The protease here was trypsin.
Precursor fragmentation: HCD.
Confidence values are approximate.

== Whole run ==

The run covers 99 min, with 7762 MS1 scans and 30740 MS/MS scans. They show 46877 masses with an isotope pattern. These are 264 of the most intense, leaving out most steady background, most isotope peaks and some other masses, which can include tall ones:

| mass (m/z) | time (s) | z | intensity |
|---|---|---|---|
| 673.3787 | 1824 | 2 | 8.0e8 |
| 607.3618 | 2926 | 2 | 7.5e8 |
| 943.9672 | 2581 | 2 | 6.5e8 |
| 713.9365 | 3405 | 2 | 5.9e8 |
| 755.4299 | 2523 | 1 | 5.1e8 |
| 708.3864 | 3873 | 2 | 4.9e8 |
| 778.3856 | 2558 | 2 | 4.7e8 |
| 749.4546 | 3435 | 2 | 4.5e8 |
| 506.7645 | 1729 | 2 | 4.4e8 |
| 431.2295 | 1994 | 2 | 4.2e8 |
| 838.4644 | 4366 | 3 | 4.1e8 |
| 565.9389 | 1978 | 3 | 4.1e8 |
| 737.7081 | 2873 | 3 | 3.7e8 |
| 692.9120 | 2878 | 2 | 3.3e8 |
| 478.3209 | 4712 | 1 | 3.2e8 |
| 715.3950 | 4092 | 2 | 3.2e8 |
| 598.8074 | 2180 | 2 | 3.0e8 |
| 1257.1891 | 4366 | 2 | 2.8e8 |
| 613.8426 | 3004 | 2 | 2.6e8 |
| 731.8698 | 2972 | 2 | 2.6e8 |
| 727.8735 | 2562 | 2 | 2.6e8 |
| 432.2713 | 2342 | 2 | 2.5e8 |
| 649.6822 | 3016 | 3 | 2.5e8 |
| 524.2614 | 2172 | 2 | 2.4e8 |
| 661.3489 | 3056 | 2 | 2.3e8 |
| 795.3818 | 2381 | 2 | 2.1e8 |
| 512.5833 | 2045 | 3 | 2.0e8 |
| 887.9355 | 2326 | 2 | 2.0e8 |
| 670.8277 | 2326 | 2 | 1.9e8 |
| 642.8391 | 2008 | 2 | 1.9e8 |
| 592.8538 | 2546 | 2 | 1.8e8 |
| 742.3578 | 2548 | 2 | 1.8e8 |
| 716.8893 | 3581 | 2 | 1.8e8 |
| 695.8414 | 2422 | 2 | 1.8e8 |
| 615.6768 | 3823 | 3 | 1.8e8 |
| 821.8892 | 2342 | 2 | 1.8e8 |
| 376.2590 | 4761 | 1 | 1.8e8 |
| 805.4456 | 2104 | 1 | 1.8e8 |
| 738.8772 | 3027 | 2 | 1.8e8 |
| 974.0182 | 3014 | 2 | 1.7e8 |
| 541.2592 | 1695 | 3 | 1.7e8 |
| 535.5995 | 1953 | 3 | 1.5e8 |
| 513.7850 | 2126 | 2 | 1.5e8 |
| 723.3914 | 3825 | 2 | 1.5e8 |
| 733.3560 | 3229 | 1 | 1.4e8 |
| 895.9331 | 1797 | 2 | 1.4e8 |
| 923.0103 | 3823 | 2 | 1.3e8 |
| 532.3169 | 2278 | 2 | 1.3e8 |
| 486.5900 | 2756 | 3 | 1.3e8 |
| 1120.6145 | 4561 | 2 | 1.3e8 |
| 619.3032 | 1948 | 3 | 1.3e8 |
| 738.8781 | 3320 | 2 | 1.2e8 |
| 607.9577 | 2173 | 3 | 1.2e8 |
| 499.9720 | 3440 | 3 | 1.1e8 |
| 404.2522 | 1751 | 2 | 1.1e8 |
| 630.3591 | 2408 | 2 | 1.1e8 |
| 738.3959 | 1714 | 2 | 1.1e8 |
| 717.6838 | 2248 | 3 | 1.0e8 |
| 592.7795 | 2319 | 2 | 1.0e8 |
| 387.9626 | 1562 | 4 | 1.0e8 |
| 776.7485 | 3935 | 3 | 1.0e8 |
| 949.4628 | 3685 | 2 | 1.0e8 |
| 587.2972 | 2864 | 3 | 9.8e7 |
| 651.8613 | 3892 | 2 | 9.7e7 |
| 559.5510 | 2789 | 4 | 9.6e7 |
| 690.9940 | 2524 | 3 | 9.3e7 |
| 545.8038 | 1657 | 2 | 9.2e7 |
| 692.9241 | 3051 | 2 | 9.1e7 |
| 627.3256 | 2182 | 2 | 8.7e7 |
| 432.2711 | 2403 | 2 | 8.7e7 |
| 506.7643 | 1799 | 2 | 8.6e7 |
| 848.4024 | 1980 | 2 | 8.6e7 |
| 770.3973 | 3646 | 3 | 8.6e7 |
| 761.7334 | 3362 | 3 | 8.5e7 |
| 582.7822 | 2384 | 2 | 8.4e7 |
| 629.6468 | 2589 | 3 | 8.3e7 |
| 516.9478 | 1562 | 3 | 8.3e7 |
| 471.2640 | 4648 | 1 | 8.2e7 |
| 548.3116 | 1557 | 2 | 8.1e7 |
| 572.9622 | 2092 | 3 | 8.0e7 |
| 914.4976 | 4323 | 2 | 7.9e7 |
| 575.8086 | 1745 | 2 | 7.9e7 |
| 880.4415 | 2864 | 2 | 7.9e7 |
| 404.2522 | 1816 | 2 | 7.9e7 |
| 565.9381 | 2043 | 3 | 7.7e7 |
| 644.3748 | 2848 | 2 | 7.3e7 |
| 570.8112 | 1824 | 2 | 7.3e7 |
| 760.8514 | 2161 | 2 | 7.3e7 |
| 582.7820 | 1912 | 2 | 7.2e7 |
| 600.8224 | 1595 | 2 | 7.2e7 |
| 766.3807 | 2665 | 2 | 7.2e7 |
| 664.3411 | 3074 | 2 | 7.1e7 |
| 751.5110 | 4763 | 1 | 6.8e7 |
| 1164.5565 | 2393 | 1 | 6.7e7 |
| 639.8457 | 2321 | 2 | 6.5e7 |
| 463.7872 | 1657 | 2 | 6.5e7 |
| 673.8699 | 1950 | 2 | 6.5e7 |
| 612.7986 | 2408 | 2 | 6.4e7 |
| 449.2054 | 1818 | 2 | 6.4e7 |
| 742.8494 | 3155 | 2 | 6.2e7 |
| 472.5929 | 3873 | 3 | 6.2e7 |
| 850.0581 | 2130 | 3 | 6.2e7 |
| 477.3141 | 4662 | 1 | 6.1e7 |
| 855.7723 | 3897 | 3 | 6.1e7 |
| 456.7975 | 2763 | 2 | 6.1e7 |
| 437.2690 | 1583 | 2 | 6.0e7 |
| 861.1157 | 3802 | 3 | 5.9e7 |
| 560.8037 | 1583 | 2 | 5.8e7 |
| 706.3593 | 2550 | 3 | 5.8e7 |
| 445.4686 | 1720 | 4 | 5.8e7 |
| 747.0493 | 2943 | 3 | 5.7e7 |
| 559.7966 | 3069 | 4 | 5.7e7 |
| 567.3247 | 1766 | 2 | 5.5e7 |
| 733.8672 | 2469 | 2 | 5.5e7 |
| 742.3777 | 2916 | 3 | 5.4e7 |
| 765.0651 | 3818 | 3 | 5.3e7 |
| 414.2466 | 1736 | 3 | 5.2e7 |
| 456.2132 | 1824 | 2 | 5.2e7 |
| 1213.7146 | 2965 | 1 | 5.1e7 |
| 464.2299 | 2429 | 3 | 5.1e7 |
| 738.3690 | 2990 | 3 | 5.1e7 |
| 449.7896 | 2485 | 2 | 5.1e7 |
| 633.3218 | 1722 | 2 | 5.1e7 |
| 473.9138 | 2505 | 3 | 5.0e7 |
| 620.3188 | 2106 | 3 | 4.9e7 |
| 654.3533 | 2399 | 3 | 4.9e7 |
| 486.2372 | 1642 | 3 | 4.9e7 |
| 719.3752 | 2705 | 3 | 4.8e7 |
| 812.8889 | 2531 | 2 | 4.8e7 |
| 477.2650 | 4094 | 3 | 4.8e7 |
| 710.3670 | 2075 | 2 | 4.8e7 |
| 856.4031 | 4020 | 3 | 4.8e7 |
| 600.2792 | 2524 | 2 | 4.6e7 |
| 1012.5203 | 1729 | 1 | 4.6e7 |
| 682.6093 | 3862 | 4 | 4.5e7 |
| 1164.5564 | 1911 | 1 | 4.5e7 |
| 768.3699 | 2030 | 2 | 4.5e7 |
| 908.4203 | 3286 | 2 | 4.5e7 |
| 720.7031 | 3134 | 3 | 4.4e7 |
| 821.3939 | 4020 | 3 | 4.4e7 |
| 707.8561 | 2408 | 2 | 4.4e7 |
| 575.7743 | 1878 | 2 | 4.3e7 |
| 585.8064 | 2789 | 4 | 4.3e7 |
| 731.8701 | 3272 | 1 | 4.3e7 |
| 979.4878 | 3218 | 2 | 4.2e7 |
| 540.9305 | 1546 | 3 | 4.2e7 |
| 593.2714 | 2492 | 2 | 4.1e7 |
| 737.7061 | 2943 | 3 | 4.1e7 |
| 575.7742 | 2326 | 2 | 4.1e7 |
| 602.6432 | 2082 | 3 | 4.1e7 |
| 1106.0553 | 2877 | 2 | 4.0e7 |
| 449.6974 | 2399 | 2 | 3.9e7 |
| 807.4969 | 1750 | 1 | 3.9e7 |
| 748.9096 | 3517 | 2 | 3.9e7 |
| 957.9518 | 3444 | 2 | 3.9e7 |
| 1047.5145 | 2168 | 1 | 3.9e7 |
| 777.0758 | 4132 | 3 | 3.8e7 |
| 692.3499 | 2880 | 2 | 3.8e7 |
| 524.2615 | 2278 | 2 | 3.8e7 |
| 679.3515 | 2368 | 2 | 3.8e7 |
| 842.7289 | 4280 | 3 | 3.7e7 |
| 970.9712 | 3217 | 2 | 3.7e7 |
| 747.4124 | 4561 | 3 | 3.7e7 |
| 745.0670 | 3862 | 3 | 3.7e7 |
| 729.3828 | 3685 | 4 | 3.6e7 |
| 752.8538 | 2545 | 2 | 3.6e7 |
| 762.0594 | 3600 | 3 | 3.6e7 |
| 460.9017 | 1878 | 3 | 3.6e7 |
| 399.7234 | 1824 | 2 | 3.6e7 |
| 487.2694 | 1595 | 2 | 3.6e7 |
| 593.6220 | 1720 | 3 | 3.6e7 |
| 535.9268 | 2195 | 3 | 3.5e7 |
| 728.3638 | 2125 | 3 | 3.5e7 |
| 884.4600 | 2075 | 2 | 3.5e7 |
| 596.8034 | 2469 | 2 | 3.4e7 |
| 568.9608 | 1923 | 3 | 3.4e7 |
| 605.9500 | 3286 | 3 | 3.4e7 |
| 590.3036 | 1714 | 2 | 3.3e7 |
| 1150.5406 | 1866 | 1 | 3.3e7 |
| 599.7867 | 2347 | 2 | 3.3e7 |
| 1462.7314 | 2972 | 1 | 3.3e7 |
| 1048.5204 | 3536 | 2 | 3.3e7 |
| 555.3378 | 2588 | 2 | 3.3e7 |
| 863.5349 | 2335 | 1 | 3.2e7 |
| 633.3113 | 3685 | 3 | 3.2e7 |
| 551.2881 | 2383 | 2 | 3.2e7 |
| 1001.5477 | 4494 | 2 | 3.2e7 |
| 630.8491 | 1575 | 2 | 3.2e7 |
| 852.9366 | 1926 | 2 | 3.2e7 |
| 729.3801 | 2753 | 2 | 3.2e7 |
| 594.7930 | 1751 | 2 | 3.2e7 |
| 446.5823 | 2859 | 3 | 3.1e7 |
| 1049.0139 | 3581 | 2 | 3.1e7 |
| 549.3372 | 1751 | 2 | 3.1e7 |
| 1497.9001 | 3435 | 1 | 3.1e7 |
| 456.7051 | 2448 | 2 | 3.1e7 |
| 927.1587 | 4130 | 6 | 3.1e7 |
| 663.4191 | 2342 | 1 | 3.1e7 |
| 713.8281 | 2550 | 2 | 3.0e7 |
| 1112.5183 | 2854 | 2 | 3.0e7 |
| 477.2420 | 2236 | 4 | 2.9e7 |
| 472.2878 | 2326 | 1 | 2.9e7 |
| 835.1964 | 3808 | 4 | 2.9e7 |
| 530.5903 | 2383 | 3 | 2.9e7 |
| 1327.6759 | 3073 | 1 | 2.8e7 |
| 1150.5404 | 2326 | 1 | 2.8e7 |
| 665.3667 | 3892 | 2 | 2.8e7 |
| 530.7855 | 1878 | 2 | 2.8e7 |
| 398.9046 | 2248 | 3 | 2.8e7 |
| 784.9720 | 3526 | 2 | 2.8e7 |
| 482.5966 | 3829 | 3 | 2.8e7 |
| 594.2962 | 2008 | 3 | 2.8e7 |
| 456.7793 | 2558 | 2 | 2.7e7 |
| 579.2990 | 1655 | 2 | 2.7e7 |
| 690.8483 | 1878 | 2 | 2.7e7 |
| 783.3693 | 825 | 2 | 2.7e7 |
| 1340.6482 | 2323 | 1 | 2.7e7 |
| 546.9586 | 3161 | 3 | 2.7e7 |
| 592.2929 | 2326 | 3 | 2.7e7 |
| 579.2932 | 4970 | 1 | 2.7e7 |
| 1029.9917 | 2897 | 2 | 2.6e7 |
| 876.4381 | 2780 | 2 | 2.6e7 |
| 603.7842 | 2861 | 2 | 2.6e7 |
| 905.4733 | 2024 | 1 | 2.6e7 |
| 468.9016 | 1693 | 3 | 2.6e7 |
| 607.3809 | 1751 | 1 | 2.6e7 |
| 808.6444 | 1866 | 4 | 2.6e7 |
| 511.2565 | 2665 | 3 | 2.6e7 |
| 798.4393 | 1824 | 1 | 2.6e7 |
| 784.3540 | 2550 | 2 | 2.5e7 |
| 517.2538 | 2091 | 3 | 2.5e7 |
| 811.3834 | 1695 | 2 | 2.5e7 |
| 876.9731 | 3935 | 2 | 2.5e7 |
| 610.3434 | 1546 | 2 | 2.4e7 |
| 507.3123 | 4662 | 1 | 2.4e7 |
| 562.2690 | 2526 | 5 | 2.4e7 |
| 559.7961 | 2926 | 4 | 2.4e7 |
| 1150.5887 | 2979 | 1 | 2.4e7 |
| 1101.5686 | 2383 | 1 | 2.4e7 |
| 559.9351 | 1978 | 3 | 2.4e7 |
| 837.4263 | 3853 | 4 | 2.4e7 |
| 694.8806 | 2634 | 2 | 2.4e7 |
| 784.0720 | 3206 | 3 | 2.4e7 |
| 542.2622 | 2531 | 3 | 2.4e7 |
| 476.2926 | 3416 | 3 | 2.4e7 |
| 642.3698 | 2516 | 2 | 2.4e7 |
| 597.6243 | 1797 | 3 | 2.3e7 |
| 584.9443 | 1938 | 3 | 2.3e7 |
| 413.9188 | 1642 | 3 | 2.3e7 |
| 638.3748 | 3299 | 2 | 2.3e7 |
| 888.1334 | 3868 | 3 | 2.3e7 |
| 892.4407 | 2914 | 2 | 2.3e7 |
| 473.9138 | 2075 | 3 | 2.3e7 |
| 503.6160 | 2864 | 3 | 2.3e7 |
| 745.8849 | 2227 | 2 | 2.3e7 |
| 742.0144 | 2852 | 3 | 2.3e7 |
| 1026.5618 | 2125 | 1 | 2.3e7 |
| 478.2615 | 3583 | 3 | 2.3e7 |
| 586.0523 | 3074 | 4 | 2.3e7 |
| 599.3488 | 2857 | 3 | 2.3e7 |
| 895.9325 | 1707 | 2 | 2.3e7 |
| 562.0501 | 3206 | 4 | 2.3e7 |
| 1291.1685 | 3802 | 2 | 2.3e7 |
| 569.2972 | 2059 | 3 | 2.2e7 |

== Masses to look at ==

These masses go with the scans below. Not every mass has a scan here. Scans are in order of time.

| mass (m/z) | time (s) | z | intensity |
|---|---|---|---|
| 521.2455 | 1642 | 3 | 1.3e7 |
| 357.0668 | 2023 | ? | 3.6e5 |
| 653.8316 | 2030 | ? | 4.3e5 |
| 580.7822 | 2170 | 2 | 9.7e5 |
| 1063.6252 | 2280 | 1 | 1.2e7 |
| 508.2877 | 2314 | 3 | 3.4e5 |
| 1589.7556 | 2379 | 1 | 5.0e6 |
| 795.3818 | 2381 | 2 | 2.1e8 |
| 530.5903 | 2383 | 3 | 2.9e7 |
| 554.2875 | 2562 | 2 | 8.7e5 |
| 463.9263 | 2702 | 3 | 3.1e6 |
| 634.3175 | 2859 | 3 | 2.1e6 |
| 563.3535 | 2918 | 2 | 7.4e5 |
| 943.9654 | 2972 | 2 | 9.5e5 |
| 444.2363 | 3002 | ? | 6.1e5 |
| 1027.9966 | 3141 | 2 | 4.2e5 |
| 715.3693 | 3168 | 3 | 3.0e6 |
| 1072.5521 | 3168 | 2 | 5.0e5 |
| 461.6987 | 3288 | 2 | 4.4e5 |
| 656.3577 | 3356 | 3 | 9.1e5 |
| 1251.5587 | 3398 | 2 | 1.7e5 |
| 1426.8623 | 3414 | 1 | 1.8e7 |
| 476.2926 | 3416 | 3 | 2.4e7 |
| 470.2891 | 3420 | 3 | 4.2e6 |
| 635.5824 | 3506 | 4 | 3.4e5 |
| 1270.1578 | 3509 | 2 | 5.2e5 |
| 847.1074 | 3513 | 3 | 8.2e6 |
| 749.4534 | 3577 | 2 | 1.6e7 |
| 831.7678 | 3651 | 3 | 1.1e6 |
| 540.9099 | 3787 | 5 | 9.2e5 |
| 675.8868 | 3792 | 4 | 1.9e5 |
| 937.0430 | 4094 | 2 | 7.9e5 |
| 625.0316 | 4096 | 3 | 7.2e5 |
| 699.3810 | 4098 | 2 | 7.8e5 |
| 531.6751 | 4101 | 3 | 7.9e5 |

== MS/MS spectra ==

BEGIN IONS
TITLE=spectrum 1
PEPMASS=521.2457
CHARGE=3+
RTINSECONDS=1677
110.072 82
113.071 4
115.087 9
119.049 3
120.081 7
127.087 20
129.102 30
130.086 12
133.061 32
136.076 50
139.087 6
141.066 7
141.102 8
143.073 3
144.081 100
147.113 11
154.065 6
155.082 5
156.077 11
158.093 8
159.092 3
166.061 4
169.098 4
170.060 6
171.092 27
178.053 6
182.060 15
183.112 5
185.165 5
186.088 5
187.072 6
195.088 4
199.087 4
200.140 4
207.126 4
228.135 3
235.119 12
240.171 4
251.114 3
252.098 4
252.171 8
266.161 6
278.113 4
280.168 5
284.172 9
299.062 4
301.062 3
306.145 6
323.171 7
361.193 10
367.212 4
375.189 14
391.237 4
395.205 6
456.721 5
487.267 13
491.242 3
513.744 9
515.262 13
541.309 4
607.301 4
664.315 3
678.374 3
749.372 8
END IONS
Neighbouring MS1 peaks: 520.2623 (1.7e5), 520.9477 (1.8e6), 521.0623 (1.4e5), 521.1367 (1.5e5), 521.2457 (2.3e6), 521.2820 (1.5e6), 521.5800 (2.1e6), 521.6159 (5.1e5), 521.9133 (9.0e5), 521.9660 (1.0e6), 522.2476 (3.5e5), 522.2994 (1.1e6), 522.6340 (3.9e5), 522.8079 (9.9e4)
Putative IDs:
1. KGGGGGGGGGGGGAQHEHK (tentative, 60%)
2. something unlisted (tentative, 40%)
Labelled peaks: y1 at 147.113 | y2 at 284.172 | y6 at 749.372 | y6++ at 375.189 | y1-H2O at 129.102 | y1-NH3 at 130.086 | y2-H2O at 266.161 | y3-H2O at 395.205 | b2-NH3 at 169.098 | b3-H2O++ at 113.071 | internal GGA at 186.088 | immonium H at 110.072

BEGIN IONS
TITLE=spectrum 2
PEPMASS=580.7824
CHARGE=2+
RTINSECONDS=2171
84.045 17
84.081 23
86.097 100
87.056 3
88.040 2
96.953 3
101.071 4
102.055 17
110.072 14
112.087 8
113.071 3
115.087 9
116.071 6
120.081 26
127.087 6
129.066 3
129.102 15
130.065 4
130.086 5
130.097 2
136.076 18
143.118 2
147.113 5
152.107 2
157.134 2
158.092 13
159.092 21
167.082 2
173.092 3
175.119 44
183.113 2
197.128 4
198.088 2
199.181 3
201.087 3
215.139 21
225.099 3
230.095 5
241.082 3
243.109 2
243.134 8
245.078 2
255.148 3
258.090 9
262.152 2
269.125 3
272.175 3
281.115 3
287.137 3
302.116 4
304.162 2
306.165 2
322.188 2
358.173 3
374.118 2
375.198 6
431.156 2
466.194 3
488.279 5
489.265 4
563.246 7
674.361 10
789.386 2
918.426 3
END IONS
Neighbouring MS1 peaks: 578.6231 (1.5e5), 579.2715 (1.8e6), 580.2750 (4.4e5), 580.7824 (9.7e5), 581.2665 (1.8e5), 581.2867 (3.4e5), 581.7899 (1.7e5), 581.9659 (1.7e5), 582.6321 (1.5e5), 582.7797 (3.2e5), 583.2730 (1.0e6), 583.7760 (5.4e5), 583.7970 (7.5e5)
Putative IDs:
1. LEEDWIAER (confident, 99%)
Labelled peaks: y1 at 175.119 | y2 at 304.162 | y3 at 375.198 | y4 at 488.279 | y5 at 674.361 | y6 at 789.386 | y7 at 918.426 | b2 at 243.134 | y1-NH3 at 158.092 | y2-NH3 at 287.137 | y3-NH3 at 358.173 | a2 at 215.139 | internal AE-CO at 173.092 | internal AE at 201.087 | internal ED at 245.078 | internal DW at 302.116 | internal EED at 374.118 | internal EDW at 431.156 | immonium E-H2O at 84.045 | immonium L/I at 86.097 | immonium D at 88.040 | immonium E at 102.055 | immonium R-NH3 at 112.087 | immonium W at 159.092

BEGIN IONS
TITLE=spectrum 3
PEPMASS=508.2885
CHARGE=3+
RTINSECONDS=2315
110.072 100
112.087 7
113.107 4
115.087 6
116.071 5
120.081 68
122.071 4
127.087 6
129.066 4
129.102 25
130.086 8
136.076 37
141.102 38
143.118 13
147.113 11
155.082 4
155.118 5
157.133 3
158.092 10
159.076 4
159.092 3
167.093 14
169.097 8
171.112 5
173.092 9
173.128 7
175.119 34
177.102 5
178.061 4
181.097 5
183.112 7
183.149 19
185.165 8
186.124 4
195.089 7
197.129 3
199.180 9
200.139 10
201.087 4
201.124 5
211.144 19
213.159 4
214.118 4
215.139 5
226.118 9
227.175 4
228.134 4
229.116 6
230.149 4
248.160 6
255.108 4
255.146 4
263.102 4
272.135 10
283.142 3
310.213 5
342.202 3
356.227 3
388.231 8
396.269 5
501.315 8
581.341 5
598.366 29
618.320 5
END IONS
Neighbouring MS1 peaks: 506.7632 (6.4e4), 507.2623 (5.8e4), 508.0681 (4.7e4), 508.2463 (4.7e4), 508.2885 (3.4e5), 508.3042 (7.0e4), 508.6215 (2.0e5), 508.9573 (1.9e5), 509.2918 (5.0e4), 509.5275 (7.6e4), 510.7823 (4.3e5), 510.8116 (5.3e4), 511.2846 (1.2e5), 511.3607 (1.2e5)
Putative IDs:
1. K[+57.0215]GLFDLGHPLVNR (tentative, 50%)
2. [+57.0215]-KGLFDLGHPLVNR (doubtful, 5%)
3. KGLFD[+57.0215]LGHPLVNR (doubtful, 5%)
4. something unlisted (tentative, 40%)
Same sequence; the site is what is uncertain.
Labelled peaks for the leading candidate: y1 at 175.119 | y3 at 388.231 | y4 at 501.315 | y5 at 598.366 | b3 at 356.227 | b5 at 618.320 | y1-NH3 at 158.092 | y2-NH3 at 272.135 | y5-NH3 at 581.341 | b2-NH3 at 226.118 | internal GL-CO at 143.118 | internal GH-CO at 167.093 | internal GL at 171.112 | internal PL-CO at 183.149 | internal LV-CO at 185.165 | internal VN-CO at 186.124 | internal GH at 195.089 | internal DL-CO at 201.124 | internal PL at 211.144 | internal LV at 213.159 | internal VN at 214.118 | internal DL at 229.116 | internal FD at 263.102 | internal PLV at 310.213 | immonium H at 110.072 | immonium R-NH3 at 112.087 | immonium F at 120.081

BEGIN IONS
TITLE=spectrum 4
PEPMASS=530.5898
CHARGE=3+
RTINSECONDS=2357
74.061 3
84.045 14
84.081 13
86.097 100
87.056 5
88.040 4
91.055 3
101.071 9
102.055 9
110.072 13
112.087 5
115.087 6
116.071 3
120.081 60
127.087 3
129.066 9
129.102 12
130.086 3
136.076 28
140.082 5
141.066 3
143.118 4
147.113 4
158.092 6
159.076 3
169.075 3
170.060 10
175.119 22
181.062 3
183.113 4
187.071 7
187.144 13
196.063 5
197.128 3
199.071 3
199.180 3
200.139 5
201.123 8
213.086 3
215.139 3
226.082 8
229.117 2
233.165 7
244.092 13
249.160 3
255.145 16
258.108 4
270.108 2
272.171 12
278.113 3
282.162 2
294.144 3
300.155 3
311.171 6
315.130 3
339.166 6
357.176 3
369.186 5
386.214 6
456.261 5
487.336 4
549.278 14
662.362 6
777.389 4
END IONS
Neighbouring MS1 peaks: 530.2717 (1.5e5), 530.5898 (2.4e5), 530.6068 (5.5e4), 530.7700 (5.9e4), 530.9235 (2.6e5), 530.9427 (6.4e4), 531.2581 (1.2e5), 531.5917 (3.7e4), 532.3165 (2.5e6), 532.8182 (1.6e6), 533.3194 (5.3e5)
Putative IDs:
1. ENIADAAGADLYNPR (confident, 99%)
Labelled peaks: y1 at 175.119 | y2 at 272.171 | y3 at 386.214 | y4 at 549.278 | y5 at 662.362 | y6 at 777.389 | b2 at 244.092 | b3 at 357.176 | y1-NH3 at 158.092 | y2-NH3 at 255.145 | y3-NH3 at 369.186 | b2-H2O at 226.082 | b3-H2O at 339.166 | a1 at 102.055 | internal AG-CO at 101.071 | internal AG at 129.066 | internal AD-CO at 159.076 | internal AD at 187.071 | internal DL-CO at 201.123 | internal DL at 229.117 | internal ADA at 258.108 | internal YN at 278.113 | internal IAD at 300.155 | internal DAAG at 315.130 | immonium E-H2O at 84.045 | immonium L/I at 86.097 | immonium N at 87.056 | immonium D at 88.040 | immonium R-NH3 at 112.087 | immonium Y at 136.076

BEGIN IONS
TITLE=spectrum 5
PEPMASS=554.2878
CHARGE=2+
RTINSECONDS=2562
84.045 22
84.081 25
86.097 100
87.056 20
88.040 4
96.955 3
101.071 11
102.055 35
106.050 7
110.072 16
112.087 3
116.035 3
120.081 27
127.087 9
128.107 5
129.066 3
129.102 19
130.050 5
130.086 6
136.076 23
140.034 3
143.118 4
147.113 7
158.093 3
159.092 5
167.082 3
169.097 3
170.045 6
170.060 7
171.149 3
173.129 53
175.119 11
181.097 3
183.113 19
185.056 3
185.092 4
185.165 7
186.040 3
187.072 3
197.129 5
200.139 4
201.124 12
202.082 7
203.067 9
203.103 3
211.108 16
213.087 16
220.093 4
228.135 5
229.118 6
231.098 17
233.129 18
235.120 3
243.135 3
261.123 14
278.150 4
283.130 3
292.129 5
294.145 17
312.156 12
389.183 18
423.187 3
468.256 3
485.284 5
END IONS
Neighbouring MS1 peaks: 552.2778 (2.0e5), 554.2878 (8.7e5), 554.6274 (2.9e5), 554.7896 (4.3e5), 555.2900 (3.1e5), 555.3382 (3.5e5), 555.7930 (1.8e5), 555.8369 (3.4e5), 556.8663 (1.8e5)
Putative IDs: unidentified

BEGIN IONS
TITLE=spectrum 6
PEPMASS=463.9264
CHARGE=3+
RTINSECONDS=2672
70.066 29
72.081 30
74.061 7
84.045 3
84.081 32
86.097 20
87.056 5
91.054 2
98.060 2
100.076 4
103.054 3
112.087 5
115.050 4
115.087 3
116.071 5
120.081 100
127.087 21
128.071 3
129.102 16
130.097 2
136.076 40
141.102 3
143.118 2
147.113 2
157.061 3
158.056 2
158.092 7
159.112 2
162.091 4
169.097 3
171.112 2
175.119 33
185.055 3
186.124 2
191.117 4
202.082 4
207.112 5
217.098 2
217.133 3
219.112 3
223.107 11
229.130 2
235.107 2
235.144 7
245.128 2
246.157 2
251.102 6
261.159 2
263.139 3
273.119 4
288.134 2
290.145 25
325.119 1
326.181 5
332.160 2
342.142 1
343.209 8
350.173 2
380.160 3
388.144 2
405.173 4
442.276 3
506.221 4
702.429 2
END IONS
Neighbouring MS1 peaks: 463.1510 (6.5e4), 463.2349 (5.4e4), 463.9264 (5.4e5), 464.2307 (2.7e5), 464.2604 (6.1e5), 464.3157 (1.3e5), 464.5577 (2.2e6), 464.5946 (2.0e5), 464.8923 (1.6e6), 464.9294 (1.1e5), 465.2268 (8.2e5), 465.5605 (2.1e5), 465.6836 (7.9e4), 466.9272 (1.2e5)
Putative IDs:
1. SNNPFKFLVPAR (confident, 99%)
Labelled peaks: y1 at 175.119 | y2 at 246.157 | y3 at 343.209 | y4 at 442.276 | y6 at 702.429 | b2 at 202.082 | y1-NH3 at 158.092 | y2-NH3 at 229.130 | y3-NH3 at 326.181 | b2-NH3 at 185.055 | internal PA-CO at 141.102 | internal PA at 169.097 | internal PF-CO at 217.133 | internal PF at 245.128 | internal FL at 261.159 | immonium P at 70.066 | immonium V at 72.081 | immonium K-NH3 at 84.081 | immonium L/I at 86.097 | immonium N at 87.056 | immonium R-NH3 at 112.087 | immonium F at 120.081

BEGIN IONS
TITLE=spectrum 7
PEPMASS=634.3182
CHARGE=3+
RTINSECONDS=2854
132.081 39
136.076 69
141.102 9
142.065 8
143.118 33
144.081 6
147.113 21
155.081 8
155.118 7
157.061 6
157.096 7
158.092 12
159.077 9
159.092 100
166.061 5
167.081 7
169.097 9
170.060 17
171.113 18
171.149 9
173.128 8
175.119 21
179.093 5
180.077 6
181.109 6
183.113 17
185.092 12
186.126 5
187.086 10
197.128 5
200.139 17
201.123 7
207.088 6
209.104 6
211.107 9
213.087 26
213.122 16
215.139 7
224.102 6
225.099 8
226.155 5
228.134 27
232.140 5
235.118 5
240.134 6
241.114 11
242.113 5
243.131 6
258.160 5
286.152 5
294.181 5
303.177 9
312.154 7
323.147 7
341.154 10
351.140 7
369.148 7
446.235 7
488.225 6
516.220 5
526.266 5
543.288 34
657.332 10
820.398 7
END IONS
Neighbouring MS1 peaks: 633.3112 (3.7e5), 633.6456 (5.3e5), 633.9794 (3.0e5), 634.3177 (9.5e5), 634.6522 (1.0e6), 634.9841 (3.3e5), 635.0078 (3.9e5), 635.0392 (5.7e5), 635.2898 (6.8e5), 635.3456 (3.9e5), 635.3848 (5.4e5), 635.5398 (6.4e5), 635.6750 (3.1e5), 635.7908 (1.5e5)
Putative IDs:
1. LNIGPSSSPDIYNPE[+14.0157]AGR (tentative, 40%)
2. something unlisted (tentative, 60%)
Labelled peaks: y1 at 175.119 | y2 at 232.140 | y3 at 303.177 | y4 at 446.235 | y5 at 543.288 | y6 at 657.332 | y7 at 820.398 | b2 at 228.134 | y1-NH3 at 158.092 | y3-NH3 at 286.152 | y5-NH3 at 526.266 | b2-NH3 at 211.107 | a2 at 200.139 | internal GPS-H2O at 224.102 | internal GPS at 242.113 | internal PE[+14.0157]A at 312.154 | immonium Y at 136.076

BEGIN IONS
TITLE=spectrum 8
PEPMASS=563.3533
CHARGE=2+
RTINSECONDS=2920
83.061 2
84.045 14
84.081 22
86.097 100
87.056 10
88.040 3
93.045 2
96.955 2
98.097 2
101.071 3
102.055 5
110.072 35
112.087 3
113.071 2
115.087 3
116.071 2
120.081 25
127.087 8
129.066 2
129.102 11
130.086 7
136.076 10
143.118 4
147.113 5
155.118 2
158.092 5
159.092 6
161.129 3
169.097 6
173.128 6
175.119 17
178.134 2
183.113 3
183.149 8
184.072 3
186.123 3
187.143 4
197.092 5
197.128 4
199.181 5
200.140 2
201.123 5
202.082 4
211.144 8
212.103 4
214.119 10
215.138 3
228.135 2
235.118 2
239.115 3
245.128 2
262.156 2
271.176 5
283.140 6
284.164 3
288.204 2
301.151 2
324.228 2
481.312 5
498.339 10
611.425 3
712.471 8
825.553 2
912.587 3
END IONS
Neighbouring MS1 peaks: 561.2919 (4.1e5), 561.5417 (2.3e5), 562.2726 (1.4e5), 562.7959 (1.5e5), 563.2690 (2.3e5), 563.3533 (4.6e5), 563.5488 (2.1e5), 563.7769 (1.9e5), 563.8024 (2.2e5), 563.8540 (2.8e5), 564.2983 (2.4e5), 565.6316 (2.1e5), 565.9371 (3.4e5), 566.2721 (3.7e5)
Putative IDs:
1. VNSLTLPILR (confident, 99%)
Labelled peaks: y1 at 175.119 | y2 at 288.204 | y4 at 498.339 | y5 at 611.425 | y6 at 712.471 | y7 at 825.553 | y8 at 912.587 | b2 at 214.119 | b3 at 301.151 | y1-NH3 at 158.092 | y2-NH3 at 271.176 | y4-NH3 at 481.312 | b2-NH3 at 197.092 | b3-H2O at 283.140 | a2 at 186.123 | internal SL-CO at 173.128 | internal SL-H2O at 183.113 | internal LP-CO at 183.149 | internal NS-H2O at 184.072 | internal LT-CO at 187.143 | internal LT-H2O at 197.128 | internal SL at 201.123 | internal NS at 202.082 | internal LP at 211.144 | internal LT at 215.138 | internal LPI at 324.228 | immonium L/I at 86.097 | immonium N at 87.056 | immonium R-NH3 at 112.087

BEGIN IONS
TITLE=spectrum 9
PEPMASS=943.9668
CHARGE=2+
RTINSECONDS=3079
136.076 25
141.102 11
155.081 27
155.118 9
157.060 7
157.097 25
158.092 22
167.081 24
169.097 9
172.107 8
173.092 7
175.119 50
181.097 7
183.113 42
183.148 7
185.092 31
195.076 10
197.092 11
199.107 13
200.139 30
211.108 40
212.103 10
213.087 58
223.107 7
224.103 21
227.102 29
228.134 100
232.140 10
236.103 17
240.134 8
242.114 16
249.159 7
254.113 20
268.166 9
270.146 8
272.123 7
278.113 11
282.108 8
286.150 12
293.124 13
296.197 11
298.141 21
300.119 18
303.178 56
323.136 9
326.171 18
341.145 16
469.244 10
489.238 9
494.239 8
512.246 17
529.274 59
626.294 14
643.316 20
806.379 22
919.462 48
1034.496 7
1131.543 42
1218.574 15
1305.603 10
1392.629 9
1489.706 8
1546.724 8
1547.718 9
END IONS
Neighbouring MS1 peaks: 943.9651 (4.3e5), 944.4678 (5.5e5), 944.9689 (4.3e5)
Putative IDs:
1. LNIGPSSSPDIYNPEAGR (confident, 99%)
Labelled peaks: y1 at 175.119 | y2 at 232.140 | y3 at 303.178 | y5 at 529.274 | y6 at 643.316 | y7 at 806.379 | y8 at 919.462 | y9 at 1034.496 | y10 at 1131.543 | y11 at 1218.574 | y12 at 1305.603 | y13 at 1392.629 | y15 at 1546.724 | b2 at 228.134 | y1-NH3 at 158.092 | y3-NH3 at 286.150 | y5-NH3 at 512.246 | y6-NH3 at 626.294 | b2-NH3 at 211.108 | a2 at 200.139 | internal GP at 155.081 | internal PS-CO at 157.097 | internal PS-H2O at 167.081 | internal PS at 185.092 | internal PE-CO at 199.107 | internal NP at 212.103 | internal PD at 213.087 | internal GPS-H2O at 224.103 | internal PE at 227.102 | internal GPS at 242.114 | internal PSS-H2O at 254.113 | internal IGP at 268.166 | internal PSS at 272.123 | internal YN at 278.113 | internal SPD-H2O at 282.108 | internal PEA at 298.141 | internal SPD at 300.119 | internal NPE-H2O at 323.136 | internal PDI at 326.171 | internal NPE at 341.145 | internal PDIY at 489.238 | immonium Y at 136.076 | y15 M+1 at 1547.718

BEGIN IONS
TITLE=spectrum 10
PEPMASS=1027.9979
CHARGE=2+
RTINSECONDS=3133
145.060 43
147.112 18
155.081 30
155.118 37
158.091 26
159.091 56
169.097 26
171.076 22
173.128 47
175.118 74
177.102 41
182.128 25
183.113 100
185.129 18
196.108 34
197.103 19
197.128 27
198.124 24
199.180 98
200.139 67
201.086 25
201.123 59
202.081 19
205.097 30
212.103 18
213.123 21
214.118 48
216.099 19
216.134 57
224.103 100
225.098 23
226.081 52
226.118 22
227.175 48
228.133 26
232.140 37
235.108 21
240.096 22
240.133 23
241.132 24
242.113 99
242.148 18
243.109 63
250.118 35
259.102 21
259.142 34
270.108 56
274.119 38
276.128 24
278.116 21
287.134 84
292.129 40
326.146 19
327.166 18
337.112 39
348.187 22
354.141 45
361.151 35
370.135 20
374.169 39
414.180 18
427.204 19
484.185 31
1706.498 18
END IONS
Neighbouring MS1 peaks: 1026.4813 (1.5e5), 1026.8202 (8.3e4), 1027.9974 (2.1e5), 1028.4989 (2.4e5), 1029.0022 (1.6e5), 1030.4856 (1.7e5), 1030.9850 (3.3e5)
Putative IDs: no reliable match

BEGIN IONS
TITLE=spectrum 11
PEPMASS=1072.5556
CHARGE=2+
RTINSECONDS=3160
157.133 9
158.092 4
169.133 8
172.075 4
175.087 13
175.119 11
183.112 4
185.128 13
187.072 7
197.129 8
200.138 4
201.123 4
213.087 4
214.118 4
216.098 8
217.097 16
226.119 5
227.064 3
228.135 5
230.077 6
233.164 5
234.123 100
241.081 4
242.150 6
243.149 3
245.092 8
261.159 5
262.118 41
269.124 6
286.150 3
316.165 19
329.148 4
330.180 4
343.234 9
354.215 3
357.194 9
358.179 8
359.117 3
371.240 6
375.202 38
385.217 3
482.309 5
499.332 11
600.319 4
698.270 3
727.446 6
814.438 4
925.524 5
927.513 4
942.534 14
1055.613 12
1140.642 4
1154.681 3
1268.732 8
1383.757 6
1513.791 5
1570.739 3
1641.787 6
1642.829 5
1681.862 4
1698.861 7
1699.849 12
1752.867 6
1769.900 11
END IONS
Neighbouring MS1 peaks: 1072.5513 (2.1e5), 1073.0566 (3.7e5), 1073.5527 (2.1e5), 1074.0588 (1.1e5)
Putative IDs:
1. NFLAGEEDNVISQVERPVK (confident, 99%)
Labelled peaks: y3 at 343.234 | y4 at 499.332 | y6 at 727.446 | y8 at 942.534 | y9 at 1055.613 | y10 at 1154.681 | y11 at 1268.732 | y12 at 1383.757 | y15 at 1698.861 | y16 at 1769.900 | b2 at 262.118 | b3 at 375.202 | y4-NH3 at 482.309 | y16-NH3 at 1752.867 | b2-NH3 at 245.092 | b3-H2O at 357.194 | b3-NH3 at 358.179 | a2 at 234.123 | internal LA-CO at 157.133 | internal PV-CO at 169.133 | internal IS-H2O at 183.112 | internal LA at 185.128 | internal GE at 187.072 | internal PV at 197.129 | internal QV-CO at 200.138 | internal IS at 201.123 | internal NV at 214.118 | internal SQ at 216.098 | internal QV at 228.135 | internal DN at 230.077 | internal FL-CO at 233.164 | internal LAG at 242.150 | internal FL at 261.159 | internal ER at 286.150 | internal EDN at 359.117 | internal VER at 385.217

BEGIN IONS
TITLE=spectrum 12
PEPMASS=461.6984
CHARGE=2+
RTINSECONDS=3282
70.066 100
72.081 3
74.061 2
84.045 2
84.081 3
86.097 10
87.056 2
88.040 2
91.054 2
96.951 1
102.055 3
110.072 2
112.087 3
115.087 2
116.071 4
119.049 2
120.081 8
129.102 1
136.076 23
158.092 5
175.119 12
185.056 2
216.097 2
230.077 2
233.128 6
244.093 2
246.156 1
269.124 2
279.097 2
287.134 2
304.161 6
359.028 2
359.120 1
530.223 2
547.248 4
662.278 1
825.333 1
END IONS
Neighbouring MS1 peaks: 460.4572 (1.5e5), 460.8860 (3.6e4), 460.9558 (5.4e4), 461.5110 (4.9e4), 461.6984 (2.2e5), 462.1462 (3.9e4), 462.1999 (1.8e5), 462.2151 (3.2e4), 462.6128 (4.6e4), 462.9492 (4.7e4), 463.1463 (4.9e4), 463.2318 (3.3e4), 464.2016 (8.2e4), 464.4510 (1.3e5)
Putative IDs:
1. PYDNEER (confident, 99%)
Labelled peaks: y1 at 175.119 | y2 at 304.161 | y4 at 547.248 | y5 at 662.278 | y6 at 825.333 | y1-NH3 at 158.092 | y2-NH3 at 287.134 | y4-NH3 at 530.223 | a2 at 233.128 | internal NE-CO at 216.097 | internal DN at 230.077 | internal NE at 244.093 | internal YD at 279.097 | internal DNE at 359.120 | immonium P at 70.066 | immonium E-H2O at 84.045 | immonium N at 87.056 | immonium D at 88.040 | immonium E at 102.055 | immonium R-NH3 at 112.087 | immonium Y at 136.076

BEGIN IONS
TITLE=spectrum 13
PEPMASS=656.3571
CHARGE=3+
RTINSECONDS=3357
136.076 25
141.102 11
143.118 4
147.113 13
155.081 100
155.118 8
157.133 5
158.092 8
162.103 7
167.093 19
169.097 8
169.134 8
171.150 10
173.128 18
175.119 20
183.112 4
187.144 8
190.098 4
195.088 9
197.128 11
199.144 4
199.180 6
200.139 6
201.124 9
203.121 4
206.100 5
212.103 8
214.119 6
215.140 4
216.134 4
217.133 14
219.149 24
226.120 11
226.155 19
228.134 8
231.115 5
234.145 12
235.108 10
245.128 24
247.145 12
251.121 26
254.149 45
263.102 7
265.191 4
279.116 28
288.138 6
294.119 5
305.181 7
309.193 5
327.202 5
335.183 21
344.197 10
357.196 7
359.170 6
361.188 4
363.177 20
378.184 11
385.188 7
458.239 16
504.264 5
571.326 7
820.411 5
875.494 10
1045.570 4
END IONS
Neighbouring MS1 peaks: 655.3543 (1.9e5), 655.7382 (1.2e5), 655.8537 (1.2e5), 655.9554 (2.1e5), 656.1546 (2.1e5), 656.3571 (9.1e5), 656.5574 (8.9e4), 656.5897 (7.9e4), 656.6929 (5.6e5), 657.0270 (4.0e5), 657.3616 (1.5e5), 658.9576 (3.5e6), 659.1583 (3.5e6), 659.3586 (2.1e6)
Putative IDs:
1. PGVMFVVPAGHPFVNIASK (leaning, 70%)
2. something unlisted (doubtful, 30%)
Labelled peaks: y1 at 147.113 | y2 at 234.145 | y3 at 305.181 | y8 at 875.494 | b2 at 155.081 | b3 at 254.149 | b4 at 385.188 | y2-H2O at 216.134 | y4-NH3++ at 201.124 | a3 at 226.155 | a4 at 357.196 | internal PAG at 226.120 | internal GVM at 288.138 | internal VNI at 327.202 | internal PFV at 344.197 | internal FVN at 361.188 | internal PAGH at 363.177 | internal VMF at 378.184 | internal PFVN at 458.239 | internal PFVNI at 571.326

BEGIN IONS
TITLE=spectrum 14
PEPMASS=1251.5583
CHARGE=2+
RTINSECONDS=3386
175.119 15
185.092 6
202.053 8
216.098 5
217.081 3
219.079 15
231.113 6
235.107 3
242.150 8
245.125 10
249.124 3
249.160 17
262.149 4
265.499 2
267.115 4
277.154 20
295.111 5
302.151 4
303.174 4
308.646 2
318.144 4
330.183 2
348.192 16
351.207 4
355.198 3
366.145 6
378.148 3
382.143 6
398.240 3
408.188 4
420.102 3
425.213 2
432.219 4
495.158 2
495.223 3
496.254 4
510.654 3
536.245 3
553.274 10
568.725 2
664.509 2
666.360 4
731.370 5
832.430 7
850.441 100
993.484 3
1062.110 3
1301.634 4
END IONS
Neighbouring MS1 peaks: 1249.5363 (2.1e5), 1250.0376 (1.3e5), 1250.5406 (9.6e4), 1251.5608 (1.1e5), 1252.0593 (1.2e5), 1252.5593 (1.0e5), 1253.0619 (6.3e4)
Putative IDs:
1. IYAM[+15.9949]FTNTDESTFDPSIGAYSR (fairly confident, 90%)
Labelled peaks: y1 at 175.119 | y2 at 262.149 | y3 at 425.213 | y4 at 496.254 | y5 at 553.274 | y6 at 666.360 | y8 at 850.441 | b2 at 277.154 | b3 at 348.192 | b4 at 495.223 | y2-NH3 at 245.125 | y3-NH3 at 408.188 | y5-NH3 at 536.245 | y8-H2O at 832.430 | b3-H2O at 330.183 | a2 at 249.160 | internal PS at 185.092 | internal TN at 216.098 | internal TD at 217.081 | internal AM[+15.9949] at 219.079 | internal FT-H2O at 231.113 | internal YA at 235.107 | internal IGA at 242.150 | internal FT at 249.124 | internal M[+15.9949]F-CO at 267.115 | internal M[+15.9949]F at 295.111 | internal PSIG at 355.198 | internal AM[+15.9949]F at 366.145 | internal YAM[+15.9949] at 382.143

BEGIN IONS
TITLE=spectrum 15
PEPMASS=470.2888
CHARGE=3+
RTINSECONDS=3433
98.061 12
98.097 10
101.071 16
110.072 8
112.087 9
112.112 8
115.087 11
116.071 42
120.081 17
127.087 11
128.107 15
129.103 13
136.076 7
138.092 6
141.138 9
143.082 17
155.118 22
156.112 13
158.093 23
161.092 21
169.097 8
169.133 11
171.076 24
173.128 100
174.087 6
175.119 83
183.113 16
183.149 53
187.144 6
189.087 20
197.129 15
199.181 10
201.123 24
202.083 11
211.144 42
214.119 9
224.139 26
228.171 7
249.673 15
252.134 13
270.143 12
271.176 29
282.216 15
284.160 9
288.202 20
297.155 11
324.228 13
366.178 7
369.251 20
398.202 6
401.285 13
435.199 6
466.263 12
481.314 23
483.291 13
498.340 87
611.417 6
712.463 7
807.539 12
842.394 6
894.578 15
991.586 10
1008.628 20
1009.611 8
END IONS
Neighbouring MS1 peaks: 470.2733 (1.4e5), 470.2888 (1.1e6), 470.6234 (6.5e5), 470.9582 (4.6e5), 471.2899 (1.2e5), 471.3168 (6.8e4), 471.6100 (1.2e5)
Putative IDs:
1. ISTVNS[-18.0106]LTLPILR (tentative, 40%)
2. ISTVNSLT[-18.0106]LPILR (tentative, 40%)
3. something unlisted (doubtful, 20%)
Same sequence; the site is what is uncertain.
Labelled peaks for the leading candidate: y1 at 175.119 | y2 at 288.202 | y3 at 401.285 | y4 at 498.340 | y4++ at 249.673 | y5 at 611.417 | y6 at 712.463 | y8 at 894.578 | y9 at 1008.628 | b2 at 201.123 | y1-NH3 at 158.093 | y2-NH3 at 271.176 | y4-NH3 at 481.314 | y7-H2O at 807.539 | y9-NH3 at 991.586 | b2-H2O at 183.113 | b3-H2O at 284.160 | a2 at 173.128 | internal ST-CO at 161.092 | internal ST-H2O at 171.076 | internal LP-CO at 183.149 | internal ST at 189.087 | internal LP at 211.144 | internal VN at 214.119 | internal NS[-18.0106]L at 297.155 | internal LPI at 324.228 | internal NS[-18.0106]LT at 398.202 | immonium R-NH3 at 112.087

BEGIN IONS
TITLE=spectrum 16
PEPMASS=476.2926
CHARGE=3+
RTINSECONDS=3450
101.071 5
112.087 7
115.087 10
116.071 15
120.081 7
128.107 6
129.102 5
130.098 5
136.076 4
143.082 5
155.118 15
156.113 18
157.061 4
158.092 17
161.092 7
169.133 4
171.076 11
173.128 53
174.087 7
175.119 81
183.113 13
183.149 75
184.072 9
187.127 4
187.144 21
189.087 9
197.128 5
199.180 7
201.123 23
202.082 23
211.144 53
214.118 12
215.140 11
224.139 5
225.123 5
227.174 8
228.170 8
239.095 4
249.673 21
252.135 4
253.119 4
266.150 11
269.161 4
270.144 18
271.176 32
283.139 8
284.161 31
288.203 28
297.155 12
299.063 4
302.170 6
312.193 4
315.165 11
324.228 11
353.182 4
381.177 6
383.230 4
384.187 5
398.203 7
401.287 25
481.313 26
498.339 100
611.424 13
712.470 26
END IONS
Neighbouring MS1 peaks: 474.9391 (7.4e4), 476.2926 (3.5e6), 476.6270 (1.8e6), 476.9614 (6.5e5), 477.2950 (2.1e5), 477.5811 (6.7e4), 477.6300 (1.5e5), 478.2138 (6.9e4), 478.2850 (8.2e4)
Compared with scan 8, the neutral mass is about 301.16 Da heavier. The peaks in common include scan 8's y1, y2, y4, y5 and y6.
Putative IDs:
1. ISTVNSLTLPILR (confident, 99%)
Labelled peaks: y1 at 175.119 | y2 at 288.203 | y3 at 401.287 | y4 at 498.339 | y4++ at 249.673 | y5 at 611.424 | y6 at 712.470 | b2 at 201.123 | b3 at 302.170 | y1-NH3 at 158.092 | y2-NH3 at 271.176 | y4-NH3 at 481.313 | b2-H2O at 183.113 | b3-H2O at 284.161 | b4-H2O at 383.230 | a2 at 173.128 | internal ST-CO at 161.092 | internal ST-H2O at 171.076 | internal NS-CO at 174.087 | internal LP-CO at 183.149 | internal NS-H2O at 184.072 | internal LT-CO at 187.144 | internal ST at 189.087 | internal LT-H2O at 197.128 | internal IL-CO at 199.180 | internal NS at 202.082 | internal LP at 211.144 | internal VN at 214.118 | internal LT at 215.140 | internal IL at 227.174 | internal TVN-H2O at 297.155 | internal TLP at 312.193 | internal TVN at 315.165 | internal LPI at 324.228 | immonium R-NH3 at 112.087

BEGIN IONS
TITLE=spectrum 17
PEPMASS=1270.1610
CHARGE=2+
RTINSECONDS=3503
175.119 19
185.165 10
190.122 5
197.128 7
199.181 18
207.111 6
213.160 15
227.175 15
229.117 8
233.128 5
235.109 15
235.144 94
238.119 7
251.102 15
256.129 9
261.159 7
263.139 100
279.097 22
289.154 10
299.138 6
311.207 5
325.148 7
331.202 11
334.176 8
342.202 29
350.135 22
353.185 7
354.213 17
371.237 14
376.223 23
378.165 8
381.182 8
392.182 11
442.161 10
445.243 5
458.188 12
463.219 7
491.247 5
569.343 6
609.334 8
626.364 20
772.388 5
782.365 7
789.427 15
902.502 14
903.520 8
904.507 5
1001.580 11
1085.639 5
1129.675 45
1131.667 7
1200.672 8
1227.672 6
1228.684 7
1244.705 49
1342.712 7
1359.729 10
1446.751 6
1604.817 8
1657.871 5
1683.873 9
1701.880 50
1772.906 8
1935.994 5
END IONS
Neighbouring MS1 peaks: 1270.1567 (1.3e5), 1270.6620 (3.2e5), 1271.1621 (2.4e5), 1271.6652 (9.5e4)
Putative IDs:
1. YVLLDYAPGTSN[+0.9840]DKVLYGPTPVR (confident, 99%)
Labelled peaks: y1 at 175.119 | y3 at 371.237 | y5 at 569.343 | y6 at 626.364 | y7 at 789.427 | y8 at 902.502 | y9 at 1001.580 | y10 at 1129.675 | y11 at 1244.705 | y12 at 1359.729 | y13 at 1446.751 | y15 at 1604.817 | y16 at 1701.880 | y17 at 1772.906 | y18 at 1935.994 | b2 at 263.139 | b3 at 376.223 | y3-NH3 at 354.213 | y6-NH3 at 609.334 | y7-NH3 at 772.388 | y11-NH3 at 1227.672 | y12-NH3 at 1342.712 | y16-H2O at 1683.873 | a2 at 235.144 | internal VL-CO at 185.165 | internal PV at 197.128 | internal LL-CO at 199.181 | internal YA-CO at 207.111 | internal VL at 213.160 | internal LL at 227.175 | internal LD at 229.117 | internal YA at 235.109 | internal PGT-H2O at 238.119 | internal DY-CO at 251.102 | internal PGT at 256.129 | internal DY at 279.097 | internal LYG at 334.176 | internal LLD at 342.202 | internal DYA at 350.135 | internal LDY at 392.182 | internal PGTSN[+0.9840] at 458.188 | internal LDYA at 463.219 | y11-NH3 M+1 at 1228.684

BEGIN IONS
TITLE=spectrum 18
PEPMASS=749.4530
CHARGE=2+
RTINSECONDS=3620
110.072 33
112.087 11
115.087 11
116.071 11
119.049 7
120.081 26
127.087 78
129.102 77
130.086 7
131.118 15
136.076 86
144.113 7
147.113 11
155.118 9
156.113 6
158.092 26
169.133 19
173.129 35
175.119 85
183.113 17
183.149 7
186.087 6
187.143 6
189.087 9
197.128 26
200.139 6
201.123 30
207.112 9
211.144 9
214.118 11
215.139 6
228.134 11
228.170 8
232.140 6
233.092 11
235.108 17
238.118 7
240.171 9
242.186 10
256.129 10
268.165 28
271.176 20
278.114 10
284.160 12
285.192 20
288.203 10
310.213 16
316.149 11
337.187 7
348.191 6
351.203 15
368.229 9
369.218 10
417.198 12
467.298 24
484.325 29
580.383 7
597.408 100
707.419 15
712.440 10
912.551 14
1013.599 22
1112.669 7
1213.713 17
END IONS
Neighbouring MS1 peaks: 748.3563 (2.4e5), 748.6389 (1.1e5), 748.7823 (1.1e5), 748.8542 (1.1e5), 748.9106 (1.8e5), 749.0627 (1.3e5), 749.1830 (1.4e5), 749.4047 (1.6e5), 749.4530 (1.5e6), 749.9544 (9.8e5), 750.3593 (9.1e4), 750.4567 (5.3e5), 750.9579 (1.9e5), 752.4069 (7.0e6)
Putative IDs:
1. [+43.0058]-IKTVTSLDLPVLR (leaning, 65%)
2. IK[+43.0058]TVTSLDLPVLR (doubtful, 20%)
Same sequence; the site is what is uncertain.
Labelled peaks for the leading candidate: y1 at 175.119 | y2 at 288.203 | y4 at 484.325 | y5 at 597.408 | y6 at 712.440 | y8 at 912.551 | y9 at 1013.599 | y10 at 1112.669 | y11 at 1213.713 | b2 at 285.192 | y1-NH3 at 158.092 | y2-NH3 at 271.176 | y5-NH3 at 580.383 | b2-NH3 at 268.165 | b3-H2O at 368.229 | b4-H2O at 467.298 | a1 at 129.102 | internal PV-CO at 169.133 | internal TV-CO at 173.129 | internal TV-H2O at 183.113 | internal LP-CO at 183.149 | internal TS at 189.087 | internal PV at 197.128 | internal TV at 201.123 | internal LP at 211.144 | internal LPV at 310.213 | internal SLD at 316.149 | internal TSLD at 417.198 | immonium R-NH3 at 112.087

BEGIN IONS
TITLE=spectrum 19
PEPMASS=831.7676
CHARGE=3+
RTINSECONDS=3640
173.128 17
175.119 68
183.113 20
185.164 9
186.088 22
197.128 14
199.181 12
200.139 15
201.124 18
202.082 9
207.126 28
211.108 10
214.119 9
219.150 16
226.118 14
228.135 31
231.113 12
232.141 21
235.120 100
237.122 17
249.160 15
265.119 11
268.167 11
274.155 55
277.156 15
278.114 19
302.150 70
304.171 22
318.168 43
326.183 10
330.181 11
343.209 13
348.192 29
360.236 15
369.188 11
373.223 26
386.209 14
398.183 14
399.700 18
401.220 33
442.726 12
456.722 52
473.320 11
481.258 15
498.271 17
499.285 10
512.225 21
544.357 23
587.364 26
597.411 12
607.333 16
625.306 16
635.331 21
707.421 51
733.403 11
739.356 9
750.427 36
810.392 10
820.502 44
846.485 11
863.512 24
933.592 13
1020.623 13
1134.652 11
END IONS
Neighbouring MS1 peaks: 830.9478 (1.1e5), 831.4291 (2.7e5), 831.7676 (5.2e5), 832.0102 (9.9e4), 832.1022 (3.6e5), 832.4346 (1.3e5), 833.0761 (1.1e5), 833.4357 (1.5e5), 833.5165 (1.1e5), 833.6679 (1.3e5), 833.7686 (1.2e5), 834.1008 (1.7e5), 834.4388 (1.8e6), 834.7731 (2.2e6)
Putative IDs:
1. NAMFVPHYNLNANSVLYALKGR picked at isotope +1 (fairly confident, 90%)
Labelled peaks: y1 at 175.119 | y2 at 232.141 | y3 at 360.236 | y4 at 473.320 | y5 at 544.357 | y6 at 707.421 | y7 at 820.502 | b2 at 186.088 | y3-NH3 at 343.209

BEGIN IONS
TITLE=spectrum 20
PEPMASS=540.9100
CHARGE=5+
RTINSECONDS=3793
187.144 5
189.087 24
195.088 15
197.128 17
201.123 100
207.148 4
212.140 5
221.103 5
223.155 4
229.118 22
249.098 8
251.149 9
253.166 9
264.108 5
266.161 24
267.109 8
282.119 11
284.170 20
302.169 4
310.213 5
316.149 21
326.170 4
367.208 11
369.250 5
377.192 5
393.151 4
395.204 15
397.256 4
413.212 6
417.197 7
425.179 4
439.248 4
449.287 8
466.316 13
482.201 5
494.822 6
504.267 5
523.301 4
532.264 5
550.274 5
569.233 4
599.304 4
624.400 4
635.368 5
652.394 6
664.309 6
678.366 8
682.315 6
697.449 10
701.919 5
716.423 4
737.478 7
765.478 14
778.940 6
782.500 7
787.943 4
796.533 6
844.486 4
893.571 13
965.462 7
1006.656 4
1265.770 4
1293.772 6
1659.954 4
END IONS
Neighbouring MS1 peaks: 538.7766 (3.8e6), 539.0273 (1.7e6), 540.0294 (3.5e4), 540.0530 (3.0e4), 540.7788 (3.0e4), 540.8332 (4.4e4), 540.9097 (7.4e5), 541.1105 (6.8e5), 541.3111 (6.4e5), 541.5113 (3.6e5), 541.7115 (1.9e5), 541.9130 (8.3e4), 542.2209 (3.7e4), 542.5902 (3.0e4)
Putative IDs:
1. TVTSLDLPVLRWLKLSAEHGSLHK (fairly confident, 90%)
Labelled peaks: y2 at 284.170 | y3 at 397.256 | y6 at 678.366 | y9 at 965.462 | b2 at 201.123 | b3 at 302.169 | y2-H2O at 266.161 | y5-H2O at 523.301 | y7-H2O++ at 395.204 | b6-H2O at 599.304 | internal HGS-H2O at 264.108 | internal HGS at 282.119 | internal LPV at 310.213 | internal SLD at 316.149 | internal DLP at 326.170 | internal TSLD at 417.197 | internal SAEH at 425.179 | internal PVLRW at 652.394 | internal PVLRWL at 765.478

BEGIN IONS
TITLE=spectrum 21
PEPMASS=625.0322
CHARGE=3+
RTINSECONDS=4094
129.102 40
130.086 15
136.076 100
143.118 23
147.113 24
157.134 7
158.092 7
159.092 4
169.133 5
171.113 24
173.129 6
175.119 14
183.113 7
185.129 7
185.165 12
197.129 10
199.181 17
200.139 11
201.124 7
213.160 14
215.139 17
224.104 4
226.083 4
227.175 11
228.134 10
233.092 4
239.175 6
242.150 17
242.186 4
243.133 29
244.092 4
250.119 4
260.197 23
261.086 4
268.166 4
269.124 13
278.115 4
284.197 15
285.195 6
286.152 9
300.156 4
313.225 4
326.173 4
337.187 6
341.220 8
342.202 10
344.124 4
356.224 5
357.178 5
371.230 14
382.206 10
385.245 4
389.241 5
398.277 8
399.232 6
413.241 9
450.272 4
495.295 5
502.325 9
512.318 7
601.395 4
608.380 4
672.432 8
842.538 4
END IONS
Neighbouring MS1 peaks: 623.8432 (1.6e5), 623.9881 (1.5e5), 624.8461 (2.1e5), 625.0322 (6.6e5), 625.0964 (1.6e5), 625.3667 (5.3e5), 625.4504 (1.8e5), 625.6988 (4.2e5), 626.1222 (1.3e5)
Putative IDs:
1. LLK[+43.0058]NIENYGLAVLEIK (fairly confident, 85%)
2. something unlisted (doubtful, 15%)
Labelled peaks: y1 at 147.113 | y2 at 260.197 | y3 at 389.241 | y4 at 502.325 | y5 at 601.395 | y6 at 672.432 | y8 at 842.538 | b2 at 227.175 | b3 at 398.277 | b4 at 512.318 | y1-H2O at 129.102 | y1-NH3 at 130.086 | y2-H2O at 242.186 | y3-H2O at 371.230 | b4-NH3 at 495.295 | b5-NH3 at 608.380 | a2 at 199.181 | internal GLA at 242.150 | internal LAV at 284.197 | internal GLAV at 341.220 | internal VLE at 342.202 | internal NIE at 357.178 | internal AVLE at 413.241 | immonium Y at 136.076

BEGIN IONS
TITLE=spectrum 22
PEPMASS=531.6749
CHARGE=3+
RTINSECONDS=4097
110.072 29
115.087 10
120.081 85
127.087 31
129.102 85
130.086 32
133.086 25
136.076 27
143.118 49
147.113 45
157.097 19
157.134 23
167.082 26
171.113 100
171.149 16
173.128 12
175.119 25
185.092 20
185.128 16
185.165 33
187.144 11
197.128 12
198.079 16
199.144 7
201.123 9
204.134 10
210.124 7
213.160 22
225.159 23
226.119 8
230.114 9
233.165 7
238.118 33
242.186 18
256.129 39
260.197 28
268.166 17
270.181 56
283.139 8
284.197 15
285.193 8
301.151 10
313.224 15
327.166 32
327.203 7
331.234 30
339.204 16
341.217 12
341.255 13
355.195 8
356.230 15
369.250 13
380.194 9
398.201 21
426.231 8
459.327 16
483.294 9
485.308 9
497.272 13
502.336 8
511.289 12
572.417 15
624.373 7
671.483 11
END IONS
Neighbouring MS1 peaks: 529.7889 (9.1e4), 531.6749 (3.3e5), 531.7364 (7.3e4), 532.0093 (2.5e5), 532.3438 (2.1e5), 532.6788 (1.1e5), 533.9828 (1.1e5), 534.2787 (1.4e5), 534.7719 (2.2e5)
Putative IDs: unassigned

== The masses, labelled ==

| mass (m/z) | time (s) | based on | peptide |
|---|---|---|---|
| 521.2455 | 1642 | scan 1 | KGGGGGGGGGGGGAQHEHK (uncertain) |
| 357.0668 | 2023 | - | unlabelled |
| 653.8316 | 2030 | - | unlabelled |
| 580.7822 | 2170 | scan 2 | LEEDWIAER |
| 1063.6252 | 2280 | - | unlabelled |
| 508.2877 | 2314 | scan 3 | K[+57.0215]GLFDLGHPLVNR (uncertain) |
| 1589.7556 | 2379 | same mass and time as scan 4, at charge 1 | ENIADAAGADLYNPR |
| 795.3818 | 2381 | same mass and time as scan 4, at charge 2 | ENIADAAGADLYNPR |
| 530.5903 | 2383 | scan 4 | ENIADAAGADLYNPR |
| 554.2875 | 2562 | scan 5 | unlabelled |
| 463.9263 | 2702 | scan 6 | SNNPFKFLVPAR |
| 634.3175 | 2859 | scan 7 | LNIGPSSSPDIYNPE[+14.0157]AGR (only a guess) |
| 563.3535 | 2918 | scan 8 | VNSLTLPILR |
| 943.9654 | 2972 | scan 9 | LNIGPSSSPDIYNPEAGR |
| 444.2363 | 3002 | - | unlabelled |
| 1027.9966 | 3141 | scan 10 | unlabelled |
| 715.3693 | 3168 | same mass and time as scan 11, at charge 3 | NFLAGEEDNVISQVERPVK |
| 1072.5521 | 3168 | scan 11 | NFLAGEEDNVISQVERPVK |
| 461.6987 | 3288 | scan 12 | PYDNEER |
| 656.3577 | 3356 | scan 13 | PGVMFVVPAGHPFVNIASK (uncertain) |
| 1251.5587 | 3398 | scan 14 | IYAM[+15.9949]FTNTDESTFDPSIGAYSR |
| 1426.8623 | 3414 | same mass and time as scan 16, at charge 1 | ISTVNSLTLPILR |
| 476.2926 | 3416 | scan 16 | ISTVNSLTLPILR |
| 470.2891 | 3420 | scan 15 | ISTVNS[-18.0106]LTLPILR (only a guess) |
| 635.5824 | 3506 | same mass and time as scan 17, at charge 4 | YVLLDYAPGTSN[+0.9840]DKVLYGPTPVR |
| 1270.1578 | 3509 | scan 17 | YVLLDYAPGTSN[+0.9840]DKVLYGPTPVR |
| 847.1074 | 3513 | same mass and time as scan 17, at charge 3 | YVLLDYAPGTSN[+0.9840]DKVLYGPTPVR |
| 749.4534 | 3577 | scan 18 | [+43.0058]-IKTVTSLDLPVLR (site uncertain) |
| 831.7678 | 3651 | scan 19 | NAMFVPHYNLNANSVLYALKGR picked at isotope +1 |
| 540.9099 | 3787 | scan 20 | TVTSLDLPVLRWLKLSAEHGSLHK |
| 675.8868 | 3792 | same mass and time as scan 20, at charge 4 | TVTSLDLPVLRWLKLSAEHGSLHK |
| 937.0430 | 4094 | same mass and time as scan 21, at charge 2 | LLK[+43.0058]NIENYGLAVLEIK |
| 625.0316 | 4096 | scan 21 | LLK[+43.0058]NIENYGLAVLEIK |
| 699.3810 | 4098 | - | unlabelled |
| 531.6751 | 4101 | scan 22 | unlabelled |